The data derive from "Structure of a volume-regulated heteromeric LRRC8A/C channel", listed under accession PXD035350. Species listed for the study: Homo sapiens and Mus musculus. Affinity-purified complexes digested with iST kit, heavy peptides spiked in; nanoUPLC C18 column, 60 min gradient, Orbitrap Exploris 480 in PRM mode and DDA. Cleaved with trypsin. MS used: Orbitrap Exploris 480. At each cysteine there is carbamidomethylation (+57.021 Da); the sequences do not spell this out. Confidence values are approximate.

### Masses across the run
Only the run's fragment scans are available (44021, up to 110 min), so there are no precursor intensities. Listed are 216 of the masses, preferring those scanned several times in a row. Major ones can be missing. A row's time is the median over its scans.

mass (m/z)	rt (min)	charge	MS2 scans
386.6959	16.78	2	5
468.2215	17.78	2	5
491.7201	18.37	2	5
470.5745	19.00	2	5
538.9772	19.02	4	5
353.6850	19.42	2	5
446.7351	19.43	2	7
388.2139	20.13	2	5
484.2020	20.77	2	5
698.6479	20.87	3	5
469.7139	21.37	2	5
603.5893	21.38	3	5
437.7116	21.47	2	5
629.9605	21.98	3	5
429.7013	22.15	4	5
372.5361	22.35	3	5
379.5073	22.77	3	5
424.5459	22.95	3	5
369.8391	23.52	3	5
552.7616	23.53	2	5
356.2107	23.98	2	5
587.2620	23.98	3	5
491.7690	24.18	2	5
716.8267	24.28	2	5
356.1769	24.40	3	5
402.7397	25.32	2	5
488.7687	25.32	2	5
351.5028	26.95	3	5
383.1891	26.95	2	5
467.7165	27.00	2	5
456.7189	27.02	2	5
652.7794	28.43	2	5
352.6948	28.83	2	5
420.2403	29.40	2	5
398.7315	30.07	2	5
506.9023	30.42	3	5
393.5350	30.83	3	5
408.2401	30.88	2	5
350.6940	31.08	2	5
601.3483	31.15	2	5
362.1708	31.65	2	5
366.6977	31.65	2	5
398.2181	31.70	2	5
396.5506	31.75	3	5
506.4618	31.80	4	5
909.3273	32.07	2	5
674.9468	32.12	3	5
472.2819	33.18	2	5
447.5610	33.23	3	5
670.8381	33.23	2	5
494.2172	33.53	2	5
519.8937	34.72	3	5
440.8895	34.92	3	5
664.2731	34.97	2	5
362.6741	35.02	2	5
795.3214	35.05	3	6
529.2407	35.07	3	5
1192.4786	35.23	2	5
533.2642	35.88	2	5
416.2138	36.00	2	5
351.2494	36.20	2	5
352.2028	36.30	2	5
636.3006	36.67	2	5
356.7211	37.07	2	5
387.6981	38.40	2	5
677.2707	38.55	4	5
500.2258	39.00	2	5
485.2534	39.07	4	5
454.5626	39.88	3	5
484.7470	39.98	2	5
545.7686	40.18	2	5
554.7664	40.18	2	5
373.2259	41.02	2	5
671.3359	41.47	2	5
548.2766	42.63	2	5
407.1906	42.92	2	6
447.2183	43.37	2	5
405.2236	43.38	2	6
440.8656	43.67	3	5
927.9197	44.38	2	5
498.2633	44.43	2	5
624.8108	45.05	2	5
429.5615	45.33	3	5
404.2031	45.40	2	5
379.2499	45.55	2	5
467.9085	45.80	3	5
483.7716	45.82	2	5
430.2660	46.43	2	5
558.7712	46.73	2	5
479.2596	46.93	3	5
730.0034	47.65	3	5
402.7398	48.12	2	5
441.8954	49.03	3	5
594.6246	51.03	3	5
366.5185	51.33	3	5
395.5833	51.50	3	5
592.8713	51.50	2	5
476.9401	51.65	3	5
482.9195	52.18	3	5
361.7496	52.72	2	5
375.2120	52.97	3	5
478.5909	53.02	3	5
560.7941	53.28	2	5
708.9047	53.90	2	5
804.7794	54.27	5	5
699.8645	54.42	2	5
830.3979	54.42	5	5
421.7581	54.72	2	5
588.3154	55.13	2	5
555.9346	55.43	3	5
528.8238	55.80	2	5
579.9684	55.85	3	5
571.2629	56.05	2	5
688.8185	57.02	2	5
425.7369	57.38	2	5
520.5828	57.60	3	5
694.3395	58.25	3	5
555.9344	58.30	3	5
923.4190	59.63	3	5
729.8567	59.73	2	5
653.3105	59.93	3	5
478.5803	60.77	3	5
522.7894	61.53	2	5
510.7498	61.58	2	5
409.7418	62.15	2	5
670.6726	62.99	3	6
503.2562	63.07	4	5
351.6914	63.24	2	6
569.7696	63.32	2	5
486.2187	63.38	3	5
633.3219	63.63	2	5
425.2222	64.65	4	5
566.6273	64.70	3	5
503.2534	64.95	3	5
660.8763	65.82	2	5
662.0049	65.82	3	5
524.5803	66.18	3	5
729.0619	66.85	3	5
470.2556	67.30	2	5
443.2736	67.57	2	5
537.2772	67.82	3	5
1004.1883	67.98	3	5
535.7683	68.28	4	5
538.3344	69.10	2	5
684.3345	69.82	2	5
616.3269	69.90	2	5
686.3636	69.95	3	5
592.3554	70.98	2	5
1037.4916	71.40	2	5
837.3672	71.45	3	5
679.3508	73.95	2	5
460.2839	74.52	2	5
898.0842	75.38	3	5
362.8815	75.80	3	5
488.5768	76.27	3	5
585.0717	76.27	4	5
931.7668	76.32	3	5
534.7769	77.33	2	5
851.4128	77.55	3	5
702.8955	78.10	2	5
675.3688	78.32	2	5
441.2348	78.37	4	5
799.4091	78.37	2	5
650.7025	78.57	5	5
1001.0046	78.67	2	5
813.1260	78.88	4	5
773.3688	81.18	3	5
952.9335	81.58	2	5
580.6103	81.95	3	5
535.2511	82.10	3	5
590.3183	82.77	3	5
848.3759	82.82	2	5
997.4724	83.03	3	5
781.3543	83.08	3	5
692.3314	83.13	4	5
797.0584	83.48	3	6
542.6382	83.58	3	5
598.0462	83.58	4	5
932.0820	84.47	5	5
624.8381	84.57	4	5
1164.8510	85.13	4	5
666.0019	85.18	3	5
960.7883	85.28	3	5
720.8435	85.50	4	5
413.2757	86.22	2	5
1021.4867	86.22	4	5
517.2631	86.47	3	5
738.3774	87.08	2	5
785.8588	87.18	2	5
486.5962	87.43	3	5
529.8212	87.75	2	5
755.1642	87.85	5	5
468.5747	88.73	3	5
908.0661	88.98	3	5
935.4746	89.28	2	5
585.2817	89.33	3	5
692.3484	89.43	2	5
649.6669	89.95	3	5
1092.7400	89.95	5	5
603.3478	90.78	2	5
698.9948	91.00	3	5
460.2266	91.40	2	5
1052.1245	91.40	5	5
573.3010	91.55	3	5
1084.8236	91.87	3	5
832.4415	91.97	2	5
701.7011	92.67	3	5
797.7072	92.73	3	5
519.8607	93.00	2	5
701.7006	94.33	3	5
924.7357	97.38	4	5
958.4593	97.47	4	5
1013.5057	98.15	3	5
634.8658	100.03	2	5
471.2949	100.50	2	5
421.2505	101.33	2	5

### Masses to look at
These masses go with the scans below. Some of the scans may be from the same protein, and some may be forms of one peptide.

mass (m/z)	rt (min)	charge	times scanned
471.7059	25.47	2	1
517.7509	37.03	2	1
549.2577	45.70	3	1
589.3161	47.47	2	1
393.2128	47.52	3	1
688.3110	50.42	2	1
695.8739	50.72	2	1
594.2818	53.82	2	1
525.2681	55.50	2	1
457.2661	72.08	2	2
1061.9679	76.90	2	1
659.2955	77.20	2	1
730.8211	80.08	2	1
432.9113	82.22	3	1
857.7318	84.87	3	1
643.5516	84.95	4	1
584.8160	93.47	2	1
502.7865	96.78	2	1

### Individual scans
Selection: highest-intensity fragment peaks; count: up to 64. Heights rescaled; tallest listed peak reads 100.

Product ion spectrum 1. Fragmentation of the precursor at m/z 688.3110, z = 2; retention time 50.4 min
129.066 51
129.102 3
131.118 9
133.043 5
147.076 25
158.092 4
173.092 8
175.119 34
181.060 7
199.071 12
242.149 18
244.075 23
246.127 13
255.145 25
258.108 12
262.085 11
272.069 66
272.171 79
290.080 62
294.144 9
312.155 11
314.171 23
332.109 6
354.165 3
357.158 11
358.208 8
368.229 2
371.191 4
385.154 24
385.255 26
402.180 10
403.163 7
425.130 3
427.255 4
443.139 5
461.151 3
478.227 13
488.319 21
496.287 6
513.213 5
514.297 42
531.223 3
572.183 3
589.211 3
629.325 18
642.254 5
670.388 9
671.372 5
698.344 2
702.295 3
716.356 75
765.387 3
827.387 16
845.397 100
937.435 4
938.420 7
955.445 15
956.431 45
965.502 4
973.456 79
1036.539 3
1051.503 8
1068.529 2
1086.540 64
Peak annotations: 175.119 = y1, 272.171 = y2, 385.255 = y3, 514.297 = y4, 629.325 = y5, 716.356 = y6, 845.397 = y7, 973.456 = y8, 1086.540 = y9, 290.080 = b2, 403.163 = b3, 531.223 = b4, 158.092 = y1-17, 255.145 = y2-17, 368.229 = y3-17, 496.287 = y4-18, 698.344 = y6-18, 827.387 = y7-18, 955.445 = y8-18, 956.431 = y8-17, 478.227 = y8-18^2+, 1068.529 = y9-18, 272.069 = b2-18, 385.154 = b3-18, 513.213 = b4-18, 642.254 = b5-18, 262.085 = a2, 242.149 = internal LQ, 258.108 = internal QE, 332.109 = internal ESD, 371.191 = internal LQE, 402.180 = internal CLQ, 461.151 = internal ESDE, 133.043 = C(cam) immonium
Best match: ECLQESDEIPR
Certainty: 99%
Lower-ranked matches: none close
Source protein: Intraflagellar transport protein 52 homolog (IFT52, Q9Y366)

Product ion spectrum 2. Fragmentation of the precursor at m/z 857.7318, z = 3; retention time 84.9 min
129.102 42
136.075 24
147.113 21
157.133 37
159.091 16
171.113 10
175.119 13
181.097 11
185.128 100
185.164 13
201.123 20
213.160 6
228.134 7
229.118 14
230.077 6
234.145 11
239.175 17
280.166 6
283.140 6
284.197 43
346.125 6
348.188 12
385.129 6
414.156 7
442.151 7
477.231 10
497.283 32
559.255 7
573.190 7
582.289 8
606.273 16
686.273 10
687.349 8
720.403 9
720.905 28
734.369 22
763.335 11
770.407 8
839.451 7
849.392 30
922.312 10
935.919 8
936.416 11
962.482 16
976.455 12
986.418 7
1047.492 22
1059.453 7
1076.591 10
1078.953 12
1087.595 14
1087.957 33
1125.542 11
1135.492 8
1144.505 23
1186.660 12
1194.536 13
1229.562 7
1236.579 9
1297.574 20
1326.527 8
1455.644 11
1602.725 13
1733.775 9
Peak annotations: 147.113 = y1, 234.145 = y2, 348.188 = y3, 477.231 = y4, 606.273 = y5, 734.369 = y6, 849.392 = y7, 962.482 = y8, 1125.542 = y9, 1455.644 = y12, 1602.725 = y13, 1733.775 = y14, 935.919 = y15^2+, 1059.453 = y17^2+, 1087.957 = y18^2+, 1144.505 = y19^2+, 763.335 = y19^3+, 1229.562 = y21^2+, 185.128 = b2, 284.197 = b3, 129.102 = y1-18, 1236.579 = y10-17, 1078.953 = y18-18^2+, 1135.492 = y19-18^2+, 157.133 = a2, 171.113 = internal AV, 185.164 = internal VL-28, 201.123 = internal LD-28, 213.160 = internal VL, 229.118 = internal LD, 385.129 = internal SCH, 442.151 = internal GSCH, 136.075 = Y immonium, 936.416 = y15^2+ iso1
Best match: LAVLGSCHMFSDQYLDKEENSK
Certainty: 99%
Lower-ranked matches: none close
Source protein: Intraflagellar transport protein 52 homolog (IFT52, Q9Y366)

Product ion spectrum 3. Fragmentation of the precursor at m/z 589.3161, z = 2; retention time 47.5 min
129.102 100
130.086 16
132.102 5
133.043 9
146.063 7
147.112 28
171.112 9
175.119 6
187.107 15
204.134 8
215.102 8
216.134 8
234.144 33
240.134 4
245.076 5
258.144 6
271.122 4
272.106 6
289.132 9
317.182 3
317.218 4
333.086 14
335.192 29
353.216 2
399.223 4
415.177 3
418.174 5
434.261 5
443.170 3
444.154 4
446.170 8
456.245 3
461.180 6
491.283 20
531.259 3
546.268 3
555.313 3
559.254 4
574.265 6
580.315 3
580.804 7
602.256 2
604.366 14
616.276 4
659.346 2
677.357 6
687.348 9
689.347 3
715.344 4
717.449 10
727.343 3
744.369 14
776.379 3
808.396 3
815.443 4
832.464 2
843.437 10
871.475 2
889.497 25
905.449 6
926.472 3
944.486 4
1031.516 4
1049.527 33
Peak annotations: 147.112 = y1, 234.144 = y2, 335.192 = y3, 434.261 = y4, 491.283 = y5, 604.366 = y6, 717.449 = y7, 889.497 = y9, 1049.527 = y10, 289.132 = b2, 461.180 = b4, 574.265 = b5, 687.348 = b6, 744.369 = b7, 843.437 = b8, 944.486 = b9, 1031.516 = b10, 129.102 = y1-18, 130.086 = y1-17, 216.134 = y2-18, 317.182 = y3-18, 815.443 = y8-17, 271.122 = b2-18, 272.106 = b2-17, 443.170 = b4-18, 444.154 = b4-17, 727.343 = b7-17, 926.472 = b9-18, 546.268 = a5, 580.315 = prec-18^2+, 580.804 = prec-17^2+, 171.112 = internal LG, 240.134 = internal GVT-18, 258.144 = internal GVT, 333.086 = internal CGD, 399.223 = internal GDIL, 446.170 = internal CGDI, 133.043 = C(cam) immonium
Best match: KCGDILGVTSK
Certainty: 99%
Lower-ranked matches: none close
Source protein: Intraflagellar transport protein 52 homolog (IFT52, Q9Y366)

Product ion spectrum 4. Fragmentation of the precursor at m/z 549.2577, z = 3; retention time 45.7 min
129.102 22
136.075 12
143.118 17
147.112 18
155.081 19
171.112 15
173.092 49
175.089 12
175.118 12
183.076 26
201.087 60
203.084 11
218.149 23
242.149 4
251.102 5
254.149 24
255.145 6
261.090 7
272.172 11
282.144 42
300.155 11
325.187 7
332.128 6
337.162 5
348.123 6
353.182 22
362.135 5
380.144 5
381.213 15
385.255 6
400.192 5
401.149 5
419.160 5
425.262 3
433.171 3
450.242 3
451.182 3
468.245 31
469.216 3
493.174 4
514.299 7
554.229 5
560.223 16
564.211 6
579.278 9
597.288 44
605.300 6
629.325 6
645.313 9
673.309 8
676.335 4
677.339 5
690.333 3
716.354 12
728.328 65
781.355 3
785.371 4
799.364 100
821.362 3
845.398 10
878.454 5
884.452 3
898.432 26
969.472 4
Against scan 1, this peptide measures about 270.14 Da heavier. Shared peaks include that scan's y1, y2, y3, y4, y5, y6 and y7. Moved by the same mass: that scan's b2 to 560.223 (b4 here), b3 to 673.309 (b5 here).
Peak annotations: 175.118 = y1, 272.172 = y2, 385.255 = y3, 514.299 = y4, 629.325 = y5, 716.354 = y6, 845.398 = y7, 400.192 = b3, 560.223 = b4, 673.309 = b5, 337.162 = b5^2+, 255.145 = y2-17, 645.313 = a5
Best match: NRECLQESDEIPR
Certainty: 90%
Lower-ranked matches: none close
Source protein: Intraflagellar transport protein 52 homolog (IFT52, Q9Y366)
Apparently also in the isolation window: EAVAMESYAK [z=2] - 147.112 = y1, 201.087 = b2, 218.149 = y2, 300.155 = b3, 381.213 = y3, 468.245 = y4, 597.288 = y5, 728.328 = y6, 799.364 = y7, 898.432 = y8, 969.472 = y9

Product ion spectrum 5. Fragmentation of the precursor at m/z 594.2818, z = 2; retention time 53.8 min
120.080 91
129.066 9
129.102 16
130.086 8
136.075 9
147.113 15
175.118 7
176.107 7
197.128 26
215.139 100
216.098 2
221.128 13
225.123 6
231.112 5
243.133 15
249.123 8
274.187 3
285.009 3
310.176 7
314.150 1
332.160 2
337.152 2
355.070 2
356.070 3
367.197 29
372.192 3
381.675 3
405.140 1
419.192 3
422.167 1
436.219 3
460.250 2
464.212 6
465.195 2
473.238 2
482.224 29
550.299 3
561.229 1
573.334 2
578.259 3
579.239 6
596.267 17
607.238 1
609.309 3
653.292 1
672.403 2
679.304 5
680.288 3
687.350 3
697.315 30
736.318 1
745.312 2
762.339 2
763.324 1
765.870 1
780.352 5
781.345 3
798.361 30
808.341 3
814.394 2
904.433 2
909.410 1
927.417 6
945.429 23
Peak annotations: 147.113 = y1, 310.176 = y2, 367.197 = y3, 482.224 = y4, 596.267 = y5, 697.315 = y6, 798.361 = y7, 945.429 = y8, 243.133 = b2, 129.102 = y1-18, 130.086 = y1-17, 465.195 = y4-17, 579.239 = y5-17, 679.304 = y6-18, 680.288 = y6-17, 780.352 = y7-18, 927.417 = y8-18, 464.212 = y8-18^2+, 225.123 = b2-18, 372.192 = b3-18, 473.238 = b4-18, 215.139 = a2, 216.098 = internal TN, 221.128 = internal FT-28, 231.112 = internal FT-18, 249.123 = internal FT, 120.080 = F immonium, 136.075 = Y immonium
Best match: EIFTTNN[+0.9840]GYK
Certainty: 99%
Lower-ranked matches: none close
Source protein: Intraflagellar transport protein 52 homolog (IFT52, Q9Y366)

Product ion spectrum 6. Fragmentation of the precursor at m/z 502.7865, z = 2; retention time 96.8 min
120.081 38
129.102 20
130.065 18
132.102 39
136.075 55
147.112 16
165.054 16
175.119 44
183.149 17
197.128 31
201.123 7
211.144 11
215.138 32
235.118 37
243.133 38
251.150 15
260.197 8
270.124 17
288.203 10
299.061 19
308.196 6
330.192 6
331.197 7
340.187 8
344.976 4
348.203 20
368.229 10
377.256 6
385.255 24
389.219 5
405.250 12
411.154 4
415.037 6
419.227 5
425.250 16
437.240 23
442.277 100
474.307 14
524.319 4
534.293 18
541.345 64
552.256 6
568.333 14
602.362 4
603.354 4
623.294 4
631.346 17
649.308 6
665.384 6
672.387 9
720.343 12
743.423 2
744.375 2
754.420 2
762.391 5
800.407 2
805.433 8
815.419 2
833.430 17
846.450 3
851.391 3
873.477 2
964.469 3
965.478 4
Peak annotations: 132.102 = y1, 568.333 = y5, 665.384 = y6, 243.133 = b2, 340.187 = b3, 437.240 = b4, 534.293 = b5, 631.346 = b6, 873.477 = b8, 419.227 = b4-18, 215.138 = a2, 603.354 = a6, 308.196 = internal LPP, 389.219 = internal PPPP, 405.250 = internal LPPP
Best match: ELPPPPLEL
Certainty: 98%
Lower-ranked matches: none close
Source protein: Intraflagellar transport protein 52 homolog (IFT52, Q9Y366)

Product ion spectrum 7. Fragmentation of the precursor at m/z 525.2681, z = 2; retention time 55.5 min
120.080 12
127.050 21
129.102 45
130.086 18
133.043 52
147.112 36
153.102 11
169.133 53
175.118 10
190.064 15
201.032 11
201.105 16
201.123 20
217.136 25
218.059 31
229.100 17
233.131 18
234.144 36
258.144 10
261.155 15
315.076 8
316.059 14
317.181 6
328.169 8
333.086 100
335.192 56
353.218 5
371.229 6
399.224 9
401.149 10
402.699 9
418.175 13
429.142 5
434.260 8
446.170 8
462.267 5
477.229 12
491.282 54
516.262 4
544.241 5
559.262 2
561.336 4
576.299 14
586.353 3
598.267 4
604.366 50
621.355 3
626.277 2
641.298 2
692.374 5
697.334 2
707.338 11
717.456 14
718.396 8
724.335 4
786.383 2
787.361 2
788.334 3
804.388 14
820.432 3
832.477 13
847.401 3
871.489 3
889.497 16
Against scan 3, this peptide measures about 128.10 Da lighter. Shared peaks include scan 3's y1, y2, y3, y4, y5, y6, y7 and y9. Shifted by that mass: that scan's b4 to 333.086 (b3 here), b5 to 446.170 (b4 here).
Peak annotations: 147.112 = y1, 234.144 = y2, 335.192 = y3, 434.260 = y4, 491.282 = y5, 604.366 = y6, 717.456 = y7, 832.477 = y8, 889.497 = y9, 218.059 = b2, 333.086 = b3, 446.170 = b4, 129.102 = y1-18, 130.086 = y1-17, 317.181 = y3-18, 586.353 = y6-18, 871.489 = y9-18, 315.076 = b3-18, 598.267 = b6-18, 697.334 = b7-18, 133.043 = a1, 190.064 = a2, 418.175 = a4, 516.262 = prec-18^2+, 201.123 = internal VT, 258.144 = internal GVT, 371.229 = internal LGVT, 399.224 = internal GDIL
Best match: CGDILGVTSK
Certainty: 99%
Lower-ranked matches: none close
Source protein: Intraflagellar transport protein 52 homolog (IFT52, Q9Y366)

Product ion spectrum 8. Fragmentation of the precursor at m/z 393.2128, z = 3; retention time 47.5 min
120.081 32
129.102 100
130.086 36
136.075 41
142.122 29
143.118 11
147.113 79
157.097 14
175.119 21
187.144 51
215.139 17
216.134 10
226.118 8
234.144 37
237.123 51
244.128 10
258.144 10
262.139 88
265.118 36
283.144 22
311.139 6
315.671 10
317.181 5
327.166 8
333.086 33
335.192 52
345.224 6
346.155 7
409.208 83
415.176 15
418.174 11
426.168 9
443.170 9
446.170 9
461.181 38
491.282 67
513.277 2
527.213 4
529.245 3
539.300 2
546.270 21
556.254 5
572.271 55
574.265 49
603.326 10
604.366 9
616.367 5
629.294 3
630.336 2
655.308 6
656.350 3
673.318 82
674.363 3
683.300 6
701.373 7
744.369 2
The same neutral mass as scan 3, at another charge and at about the same time. The peaks in common include that scan's b4, b5, b7, y1, y2, y3, y5 and y6.
Peak annotations: 147.113 = y1, 234.144 = y2, 335.192 = y3, 491.282 = y5, 604.366 = y6, 346.155 = b3, 461.181 = b4, 574.265 = b5, 744.369 = b7, 129.102 = y1-18, 130.086 = y1-17, 216.134 = y2-18, 317.181 = y3-18, 443.170 = b4-18, 556.254 = b5-18, 546.270 = a5, 258.144 = internal GVT, 333.086 = internal CGD, 446.170 = internal CGDI
Best match: KCGDILGVTSK
Certainty: 99%
Lower-ranked matches: none close
Source protein: Intraflagellar transport protein 52 homolog (IFT52, Q9Y366)

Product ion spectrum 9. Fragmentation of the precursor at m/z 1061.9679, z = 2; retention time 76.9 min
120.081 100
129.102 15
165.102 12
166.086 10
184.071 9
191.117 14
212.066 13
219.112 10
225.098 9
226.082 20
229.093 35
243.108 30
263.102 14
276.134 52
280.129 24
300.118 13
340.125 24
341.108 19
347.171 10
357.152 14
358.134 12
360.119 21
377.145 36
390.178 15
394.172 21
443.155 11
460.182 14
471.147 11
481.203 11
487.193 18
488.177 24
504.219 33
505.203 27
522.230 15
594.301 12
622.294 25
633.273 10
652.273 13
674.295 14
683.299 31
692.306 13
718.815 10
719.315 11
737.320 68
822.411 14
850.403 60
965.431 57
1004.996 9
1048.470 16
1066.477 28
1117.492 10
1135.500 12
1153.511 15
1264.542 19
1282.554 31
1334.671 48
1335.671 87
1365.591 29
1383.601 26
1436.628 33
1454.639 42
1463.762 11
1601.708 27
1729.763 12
Peak annotations: 166.086 = y1, 280.129 = y2, 394.172 = y3, 522.230 = y4, 622.294 = b5, 737.320 = b6, 850.403 = b7, 965.431 = b8, 1066.477 = b9, 1153.511 = b10, 1282.554 = b11, 1383.601 = b12, 692.306 = b12^2+, 1454.639 = b13, 1601.708 = b14, 1729.763 = b15, 263.102 = y2-17, 377.145 = y3-17, 504.219 = y4-18, 505.203 = y4-17, 652.273 = y5-17, 719.315 = b6-18, 1048.470 = b9-18, 1135.500 = b10-18, 1264.542 = b11-18, 633.273 = b11-17^2+, 1365.591 = b12-18, 683.299 = b12-18^2+, 1436.628 = b13-18, 718.815 = b13-18^2+, 594.301 = a5, 822.411 = a7, 191.117 = internal AF-28, 219.112 = internal AF, 229.093 = internal NN, 243.108 = internal NQ, 276.134 = internal FQ, 347.171 = internal AFQ, 357.152 = internal QNN, 390.178 = internal FQN, 481.203 = internal HDID, 120.081 = F immonium
Best match: LNQEHDIDTSETAFQNNF
Certainty: 99%
Lower-ranked matches: none close
Source protein: Intraflagellar transport protein 52 homolog (IFT52, Q9Y366)

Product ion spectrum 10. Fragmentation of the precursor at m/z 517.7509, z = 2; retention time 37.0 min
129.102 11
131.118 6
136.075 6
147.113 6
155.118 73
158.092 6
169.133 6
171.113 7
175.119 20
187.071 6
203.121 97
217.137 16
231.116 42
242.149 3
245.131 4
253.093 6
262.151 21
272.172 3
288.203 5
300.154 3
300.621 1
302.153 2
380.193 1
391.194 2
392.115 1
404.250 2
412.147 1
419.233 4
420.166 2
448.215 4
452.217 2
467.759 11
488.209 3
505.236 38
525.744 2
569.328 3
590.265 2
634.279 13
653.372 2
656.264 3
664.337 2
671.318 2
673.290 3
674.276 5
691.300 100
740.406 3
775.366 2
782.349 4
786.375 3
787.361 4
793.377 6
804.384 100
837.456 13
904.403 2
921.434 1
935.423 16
Peak annotations: 175.119 = y1, 262.151 = y2, 391.194 = y3, 448.215 = y4, 505.236 = y5, 634.279 = y6, 691.300 = y7, 804.384 = y8, 935.423 = y9, 231.116 = b2, 158.092 = y1-17, 488.209 = y5-17, 673.290 = y7-18, 674.276 = y7-17, 786.375 = y8-18, 787.361 = y8-17, 203.121 = a2, 171.113 = internal LG, 187.071 = internal GE, 217.137 = internal ML-28, 245.131 = internal ML, 300.154 = internal LGE, 302.153 = internal MLG
Best match: VMLGEGGESR
Certainty: 99%
Lower-ranked matches: none close
Source protein: Intraflagellar transport protein 52 homolog (IFT52, Q9Y366)

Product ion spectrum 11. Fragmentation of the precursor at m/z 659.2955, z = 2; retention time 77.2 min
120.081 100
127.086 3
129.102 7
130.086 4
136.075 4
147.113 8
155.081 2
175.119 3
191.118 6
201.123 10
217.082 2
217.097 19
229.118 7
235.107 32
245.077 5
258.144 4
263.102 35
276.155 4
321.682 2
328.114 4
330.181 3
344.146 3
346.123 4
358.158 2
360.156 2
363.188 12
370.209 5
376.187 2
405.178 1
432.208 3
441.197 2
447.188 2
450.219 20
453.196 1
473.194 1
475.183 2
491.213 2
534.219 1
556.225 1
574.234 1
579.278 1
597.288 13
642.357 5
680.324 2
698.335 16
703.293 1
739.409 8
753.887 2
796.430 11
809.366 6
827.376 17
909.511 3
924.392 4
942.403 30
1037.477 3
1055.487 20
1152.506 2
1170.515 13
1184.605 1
Peak annotations: 147.113 = y1, 276.155 = y2, 363.188 = y3, 450.219 = y4, 597.288 = y5, 698.335 = y6, 827.376 = y7, 942.403 = y8, 1055.487 = y9, 1170.515 = y10, 263.102 = b2, 376.187 = b3, 491.213 = b4, 129.102 = y1-18, 130.086 = y1-17, 258.144 = y2-18, 432.208 = y4-18, 579.278 = y5-18, 680.324 = y6-18, 809.366 = y7-18, 924.392 = y8-18, 1037.477 = y9-18, 1152.506 = y10-18, 703.293 = b6-18, 235.107 = a2, 201.123 = internal DL-28, 217.082 = internal SE, 229.118 = internal DL, 245.077 = internal DE, 328.114 = internal DET-18, 344.146 = internal DLD, 346.123 = internal DET, 358.158 = internal LDE, 120.081 = F immonium
Best match: FDLDETFSSEK
Certainty: 99%
Lower-ranked matches: none close
Source protein: Intraflagellar transport protein 52 homolog (IFT52, Q9Y366)

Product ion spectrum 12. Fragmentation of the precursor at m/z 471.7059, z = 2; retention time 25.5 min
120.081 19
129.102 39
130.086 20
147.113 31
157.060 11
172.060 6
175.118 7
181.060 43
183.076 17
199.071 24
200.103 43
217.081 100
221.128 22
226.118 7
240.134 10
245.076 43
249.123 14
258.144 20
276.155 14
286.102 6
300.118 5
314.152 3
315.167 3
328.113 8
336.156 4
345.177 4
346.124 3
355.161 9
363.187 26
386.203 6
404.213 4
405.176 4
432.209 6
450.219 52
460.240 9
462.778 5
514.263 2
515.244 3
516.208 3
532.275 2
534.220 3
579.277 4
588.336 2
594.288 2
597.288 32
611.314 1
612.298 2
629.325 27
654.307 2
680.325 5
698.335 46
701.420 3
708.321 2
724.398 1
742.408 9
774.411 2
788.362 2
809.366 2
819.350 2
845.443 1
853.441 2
Compared with scan 11, the neutral mass is about 375.18 Da lighter. Recurring here: that scan's y1, y2, y3, y4, y5 and y6.
Peak annotations: 147.113 = y1, 276.155 = y2, 363.187 = y3, 450.219 = y4, 597.288 = y5, 698.335 = y6, 245.076 = b2, 346.124 = b3, 129.102 = y1-18, 130.086 = y1-17, 258.144 = y2-18, 345.177 = y3-18, 432.209 = y4-18, 579.277 = y5-18, 680.325 = y6-18, 809.366 = y7-18, 328.113 = b3-18, 217.081 = a2, 221.128 = internal TF-28, 249.123 = internal TF, 336.156 = internal TFS, 120.081 = F immonium
Best match: DETFSSEK
Certainty: 99%
Lower-ranked matches: none close
Source protein: Intraflagellar transport protein 52 homolog (IFT52, Q9Y366)

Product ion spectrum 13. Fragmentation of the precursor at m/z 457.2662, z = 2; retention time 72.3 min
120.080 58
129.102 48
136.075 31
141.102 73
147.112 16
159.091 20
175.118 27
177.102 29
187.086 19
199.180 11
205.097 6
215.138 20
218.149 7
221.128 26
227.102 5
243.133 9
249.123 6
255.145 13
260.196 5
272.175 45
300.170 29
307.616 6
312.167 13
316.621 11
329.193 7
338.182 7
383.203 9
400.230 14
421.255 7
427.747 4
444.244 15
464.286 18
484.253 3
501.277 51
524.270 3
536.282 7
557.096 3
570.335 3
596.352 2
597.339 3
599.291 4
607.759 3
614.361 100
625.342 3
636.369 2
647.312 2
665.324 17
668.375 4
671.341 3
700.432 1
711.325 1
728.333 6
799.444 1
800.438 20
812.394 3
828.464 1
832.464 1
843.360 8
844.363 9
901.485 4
Peak annotations: 175.118 = y1, 329.193 = y3, 400.230 = y4, 501.277 = y5, 614.361 = y6, 800.438 = y7, 300.170 = b2, 255.145 = y2-17, 312.167 = y3-17, 383.203 = y4-17, 484.253 = y5-17, 596.352 = y6-18, 597.339 = y6-17, 215.138 = internal IT, 159.091 = W immonium
Best match: LWITAGPR
Certainty: 99%
Lower-ranked matches: none close
Source protein: Intraflagellar transport protein 52 homolog (IFT52, Q9Y366)

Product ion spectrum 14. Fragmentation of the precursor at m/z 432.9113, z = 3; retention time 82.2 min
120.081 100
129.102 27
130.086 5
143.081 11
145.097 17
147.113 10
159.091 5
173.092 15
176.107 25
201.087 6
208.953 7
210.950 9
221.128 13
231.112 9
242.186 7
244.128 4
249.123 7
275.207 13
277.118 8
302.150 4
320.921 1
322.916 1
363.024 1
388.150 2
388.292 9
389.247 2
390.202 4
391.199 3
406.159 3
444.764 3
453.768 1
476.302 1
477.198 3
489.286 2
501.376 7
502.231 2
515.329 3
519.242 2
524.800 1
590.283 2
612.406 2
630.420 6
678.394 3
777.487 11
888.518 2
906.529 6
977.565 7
Peak annotations: 147.113 = y1, 275.207 = y2, 388.292 = y3, 501.376 = y4, 630.420 = y5, 777.487 = y6, 389.247 = y6^2+, 906.529 = y7, 453.768 = y7^2+, 977.565 = y8, 489.286 = y8^2+, 524.800 = y9^2+, 249.123 = b2, 391.199 = b4, 129.102 = y1-18, 130.086 = y1-17, 612.406 = y5-18, 888.518 = y7-18, 444.764 = y7-18^2+, 231.112 = b2-18, 302.150 = b3-18, 502.231 = b5-18, 221.128 = a2, 143.081 = internal AA, 145.097 = internal TA-28, 173.092 = internal TA, 201.087 = internal AE, 242.186 = internal LK, 244.128 = internal TAA, 277.118 = internal EF, 388.150 = internal EFE-18, 390.202 = internal FEI, 406.159 = internal EFE, 477.198 = internal AEFE, 519.242 = internal EFEI, 120.081 = F immonium
Best match: FTAAEFEILKK
Certainty: 99%
Lower-ranked matches: none close
Source protein: Intraflagellar transport protein 52 homolog (IFT52, Q9Y366)

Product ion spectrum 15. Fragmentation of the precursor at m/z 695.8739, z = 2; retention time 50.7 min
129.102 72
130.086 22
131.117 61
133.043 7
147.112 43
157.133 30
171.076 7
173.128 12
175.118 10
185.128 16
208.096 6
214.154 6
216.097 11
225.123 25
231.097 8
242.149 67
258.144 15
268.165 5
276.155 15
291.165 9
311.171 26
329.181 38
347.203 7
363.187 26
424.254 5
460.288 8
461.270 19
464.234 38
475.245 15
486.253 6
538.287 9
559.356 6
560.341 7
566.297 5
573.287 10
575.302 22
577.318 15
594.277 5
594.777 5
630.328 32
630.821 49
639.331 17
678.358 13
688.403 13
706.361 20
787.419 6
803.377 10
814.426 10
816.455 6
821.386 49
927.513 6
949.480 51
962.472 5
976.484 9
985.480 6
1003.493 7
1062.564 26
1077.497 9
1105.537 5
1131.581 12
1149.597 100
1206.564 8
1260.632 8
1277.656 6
Peak annotations: 147.112 = y1, 276.155 = y2, 363.187 = y3, 464.234 = y4, 577.318 = y5, 706.361 = y6, 821.386 = y7, 949.480 = y8, 475.245 = y8^2+, 1062.564 = y9, 1149.597 = y10, 575.302 = y10^2+, 1277.656 = y11, 639.331 = y11^2+, 242.149 = b2, 329.181 = b3, 814.426 = b7, 927.513 = b8, 129.102 = y1-18, 130.086 = y1-17, 258.144 = y2-18, 803.377 = y7-18, 1131.581 = y10-18, 566.297 = y10-18^2+, 1260.632 = y11-17, 630.328 = y11-18^2+, 630.821 = y11-17^2+, 225.123 = b2-17, 311.171 = b3-18, 424.254 = b4-18, 214.154 = a2, 216.097 = internal QS, 486.253 = internal LKDE
Best match: IQSLKDEITSEK
Certainty: 99%
Lower-ranked matches: none close
Source protein: Intraflagellar transport protein 52 homolog (IFT52, Q9Y366)
Apparently also in the isolation window: AIQDDCQVITAR [z=2] - 175.118 = y1, 185.128 = b2, 347.203 = y3, 460.288 = y4, 559.356 = y5, 962.472 = y8, 1077.497 = y9

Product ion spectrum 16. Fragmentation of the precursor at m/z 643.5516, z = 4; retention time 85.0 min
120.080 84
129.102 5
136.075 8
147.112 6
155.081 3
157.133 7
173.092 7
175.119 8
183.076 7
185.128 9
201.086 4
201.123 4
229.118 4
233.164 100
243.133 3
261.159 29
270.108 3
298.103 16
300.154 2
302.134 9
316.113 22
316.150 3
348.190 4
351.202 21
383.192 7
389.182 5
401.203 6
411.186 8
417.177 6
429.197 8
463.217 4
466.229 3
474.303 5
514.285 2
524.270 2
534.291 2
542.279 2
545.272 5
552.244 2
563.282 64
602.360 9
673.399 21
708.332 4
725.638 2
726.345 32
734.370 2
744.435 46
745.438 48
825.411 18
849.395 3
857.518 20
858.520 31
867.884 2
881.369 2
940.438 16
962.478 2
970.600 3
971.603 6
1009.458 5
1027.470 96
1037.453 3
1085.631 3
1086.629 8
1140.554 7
The same neutral mass as scan 2, in a different charge state and at about the same time. Recurring here: that scan's b2, y1, y3, y6, y7 and y8.
Peak annotations: 147.112 = y1, 348.190 = y3, 734.370 = y6, 849.395 = y7, 962.478 = y8, 563.282 = y9^2+, 725.638 = y18^3+, 185.128 = b2, 129.102 = y1-18, 157.133 = a2, 120.080 = F immonium, 136.075 = Y immonium
Best match: LAVLGSCHMFSDQYLDKEENSK
Certainty: 90%
Lower-ranked matches: none close
Source protein: Intraflagellar transport protein 52 homolog (IFT52, Q9Y366)
Apparently also in the isolation window: EADLLAAQSLVR [z=2] - 175.119 = y1, 201.086 = b2, 316.113 = b3, 429.197 = b4, 474.303 = y4, 542.279 = b5, 602.360 = y5, 673.399 = y6, 744.435 = y7, 857.518 = y8, 970.600 = y9, 1085.631 = y10

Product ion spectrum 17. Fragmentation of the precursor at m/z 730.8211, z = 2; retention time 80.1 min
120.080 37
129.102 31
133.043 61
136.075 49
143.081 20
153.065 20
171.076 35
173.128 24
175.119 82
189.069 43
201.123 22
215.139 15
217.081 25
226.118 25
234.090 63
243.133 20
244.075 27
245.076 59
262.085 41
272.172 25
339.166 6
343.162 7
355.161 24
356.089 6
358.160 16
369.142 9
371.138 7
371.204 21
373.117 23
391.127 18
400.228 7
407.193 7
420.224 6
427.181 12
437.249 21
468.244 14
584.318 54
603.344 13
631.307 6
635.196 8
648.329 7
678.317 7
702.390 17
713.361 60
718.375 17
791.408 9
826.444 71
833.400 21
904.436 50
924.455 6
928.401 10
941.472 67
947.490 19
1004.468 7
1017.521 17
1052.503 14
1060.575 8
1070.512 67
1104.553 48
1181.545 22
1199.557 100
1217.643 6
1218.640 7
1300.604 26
Peak annotations: 175.119 = y1, 437.249 = y3, 584.318 = y4, 713.361 = y5, 826.444 = y6, 941.472 = y7, 1070.512 = y8, 1199.557 = y9, 1300.604 = y10, 262.085 = b2, 391.127 = b3, 635.196 = b5, 420.224 = y3-17, 1052.503 = y8-18, 1181.545 = y9-18, 244.075 = b2-18, 373.117 = b3-18, 133.043 = a1, 234.090 = a2, 215.139 = internal LE-28, 217.081 = internal ED-28, 243.133 = internal LE, 245.076 = internal ED, 358.160 = internal EDL, 120.080 = F immonium, 136.075 = Y immonium
Best match: CTEEDLEFYVR
Certainty: 99%
Lower-ranked matches: none close
Source protein: Intraflagellar transport protein 52 homolog (IFT52, Q9Y366)

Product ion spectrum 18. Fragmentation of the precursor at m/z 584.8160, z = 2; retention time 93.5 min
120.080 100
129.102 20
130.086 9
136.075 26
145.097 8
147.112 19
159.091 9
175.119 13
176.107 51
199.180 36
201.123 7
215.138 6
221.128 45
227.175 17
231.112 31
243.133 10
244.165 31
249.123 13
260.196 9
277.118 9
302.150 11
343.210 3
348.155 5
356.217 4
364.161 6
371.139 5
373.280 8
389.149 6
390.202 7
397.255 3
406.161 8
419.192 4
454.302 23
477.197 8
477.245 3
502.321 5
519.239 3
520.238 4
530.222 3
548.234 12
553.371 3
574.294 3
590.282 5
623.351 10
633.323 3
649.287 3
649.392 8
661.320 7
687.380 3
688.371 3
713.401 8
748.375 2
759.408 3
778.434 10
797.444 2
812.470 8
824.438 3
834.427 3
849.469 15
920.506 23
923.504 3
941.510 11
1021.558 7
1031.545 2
Relative to scan 14, this peptide measures about 128.09 Da lighter. Recurring here: that scan's b2 and y1. Shifted by that mass: scan 14's y3 to 260.196 (y2 here), y4 to 373.280 (y3 here), y5 to 502.321 (y4 here), y6 to 649.392 (y5 here), y7 to 778.434 (y6 here).
Peak annotations: 147.112 = y1, 260.196 = y2, 373.280 = y3, 502.321 = y4, 649.392 = y5, 778.434 = y6, 849.469 = y7, 920.506 = y8, 1021.558 = y9, 249.123 = b2, 520.238 = b5, 129.102 = y1-18, 130.086 = y1-17, 231.112 = b2-18, 302.150 = b3-18, 221.128 = a2, 199.180 = internal IL-28, 215.138 = internal EI-28, 227.175 = internal IL, 243.133 = internal EI, 277.118 = internal EF, 348.155 = internal AEF, 356.217 = internal EIL, 390.202 = internal FEI, 406.161 = internal EFE, 419.192 = internal AAEF, 477.197 = internal AEFE, 120.080 = F immonium
Best match: FTAAEFEILK
Certainty: 99%
Lower-ranked matches: none close
Source protein: Intraflagellar transport protein 52 homolog (IFT52, Q9Y366)

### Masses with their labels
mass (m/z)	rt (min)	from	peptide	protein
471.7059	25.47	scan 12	DETFSSEK	IFT52
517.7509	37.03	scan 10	VMLGEGGESR	IFT52
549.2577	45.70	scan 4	NRECLQESDEIPR	IFT52
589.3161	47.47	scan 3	KCGDILGVTSK	IFT52
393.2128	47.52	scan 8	KCGDILGVTSK	IFT52
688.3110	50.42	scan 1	ECLQESDEIPR	IFT52
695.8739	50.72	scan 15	IQSLKDEITSEK	IFT52
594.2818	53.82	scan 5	EIFTTNN[+0.9840]GYK	IFT52
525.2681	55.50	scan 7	CGDILGVTSK	IFT52
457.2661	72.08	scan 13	LWITAGPR	IFT52
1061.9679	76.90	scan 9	LNQEHDIDTSETAFQNNF	IFT52
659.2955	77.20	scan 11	FDLDETFSSEK	IFT52
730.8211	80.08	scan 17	CTEEDLEFYVR	IFT52
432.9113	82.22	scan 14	FTAAEFEILKK	IFT52
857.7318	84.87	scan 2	LAVLGSCHMFSDQYLDKEENSK	IFT52
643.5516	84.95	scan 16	LAVLGSCHMFSDQYLDKEENSK	IFT52
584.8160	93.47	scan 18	FTAAEFEILK	IFT52
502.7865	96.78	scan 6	ELPPPPLEL	IFT52

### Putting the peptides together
- Scans 1, 2, 3, 4, 5, 6, 7, 8, 9, 10, 11, 12, 13, 14, 15, 16, 17 and 18: 16 peptides of Intraflagellar transport protein 52 homolog (IFT52, Q9Y366). These scans cover residues 17-26, 38-49, 55-62, 65-75, 85-94, 210-231, 273-285, 345-364, 374-395 and 420-437 of its 437 residues.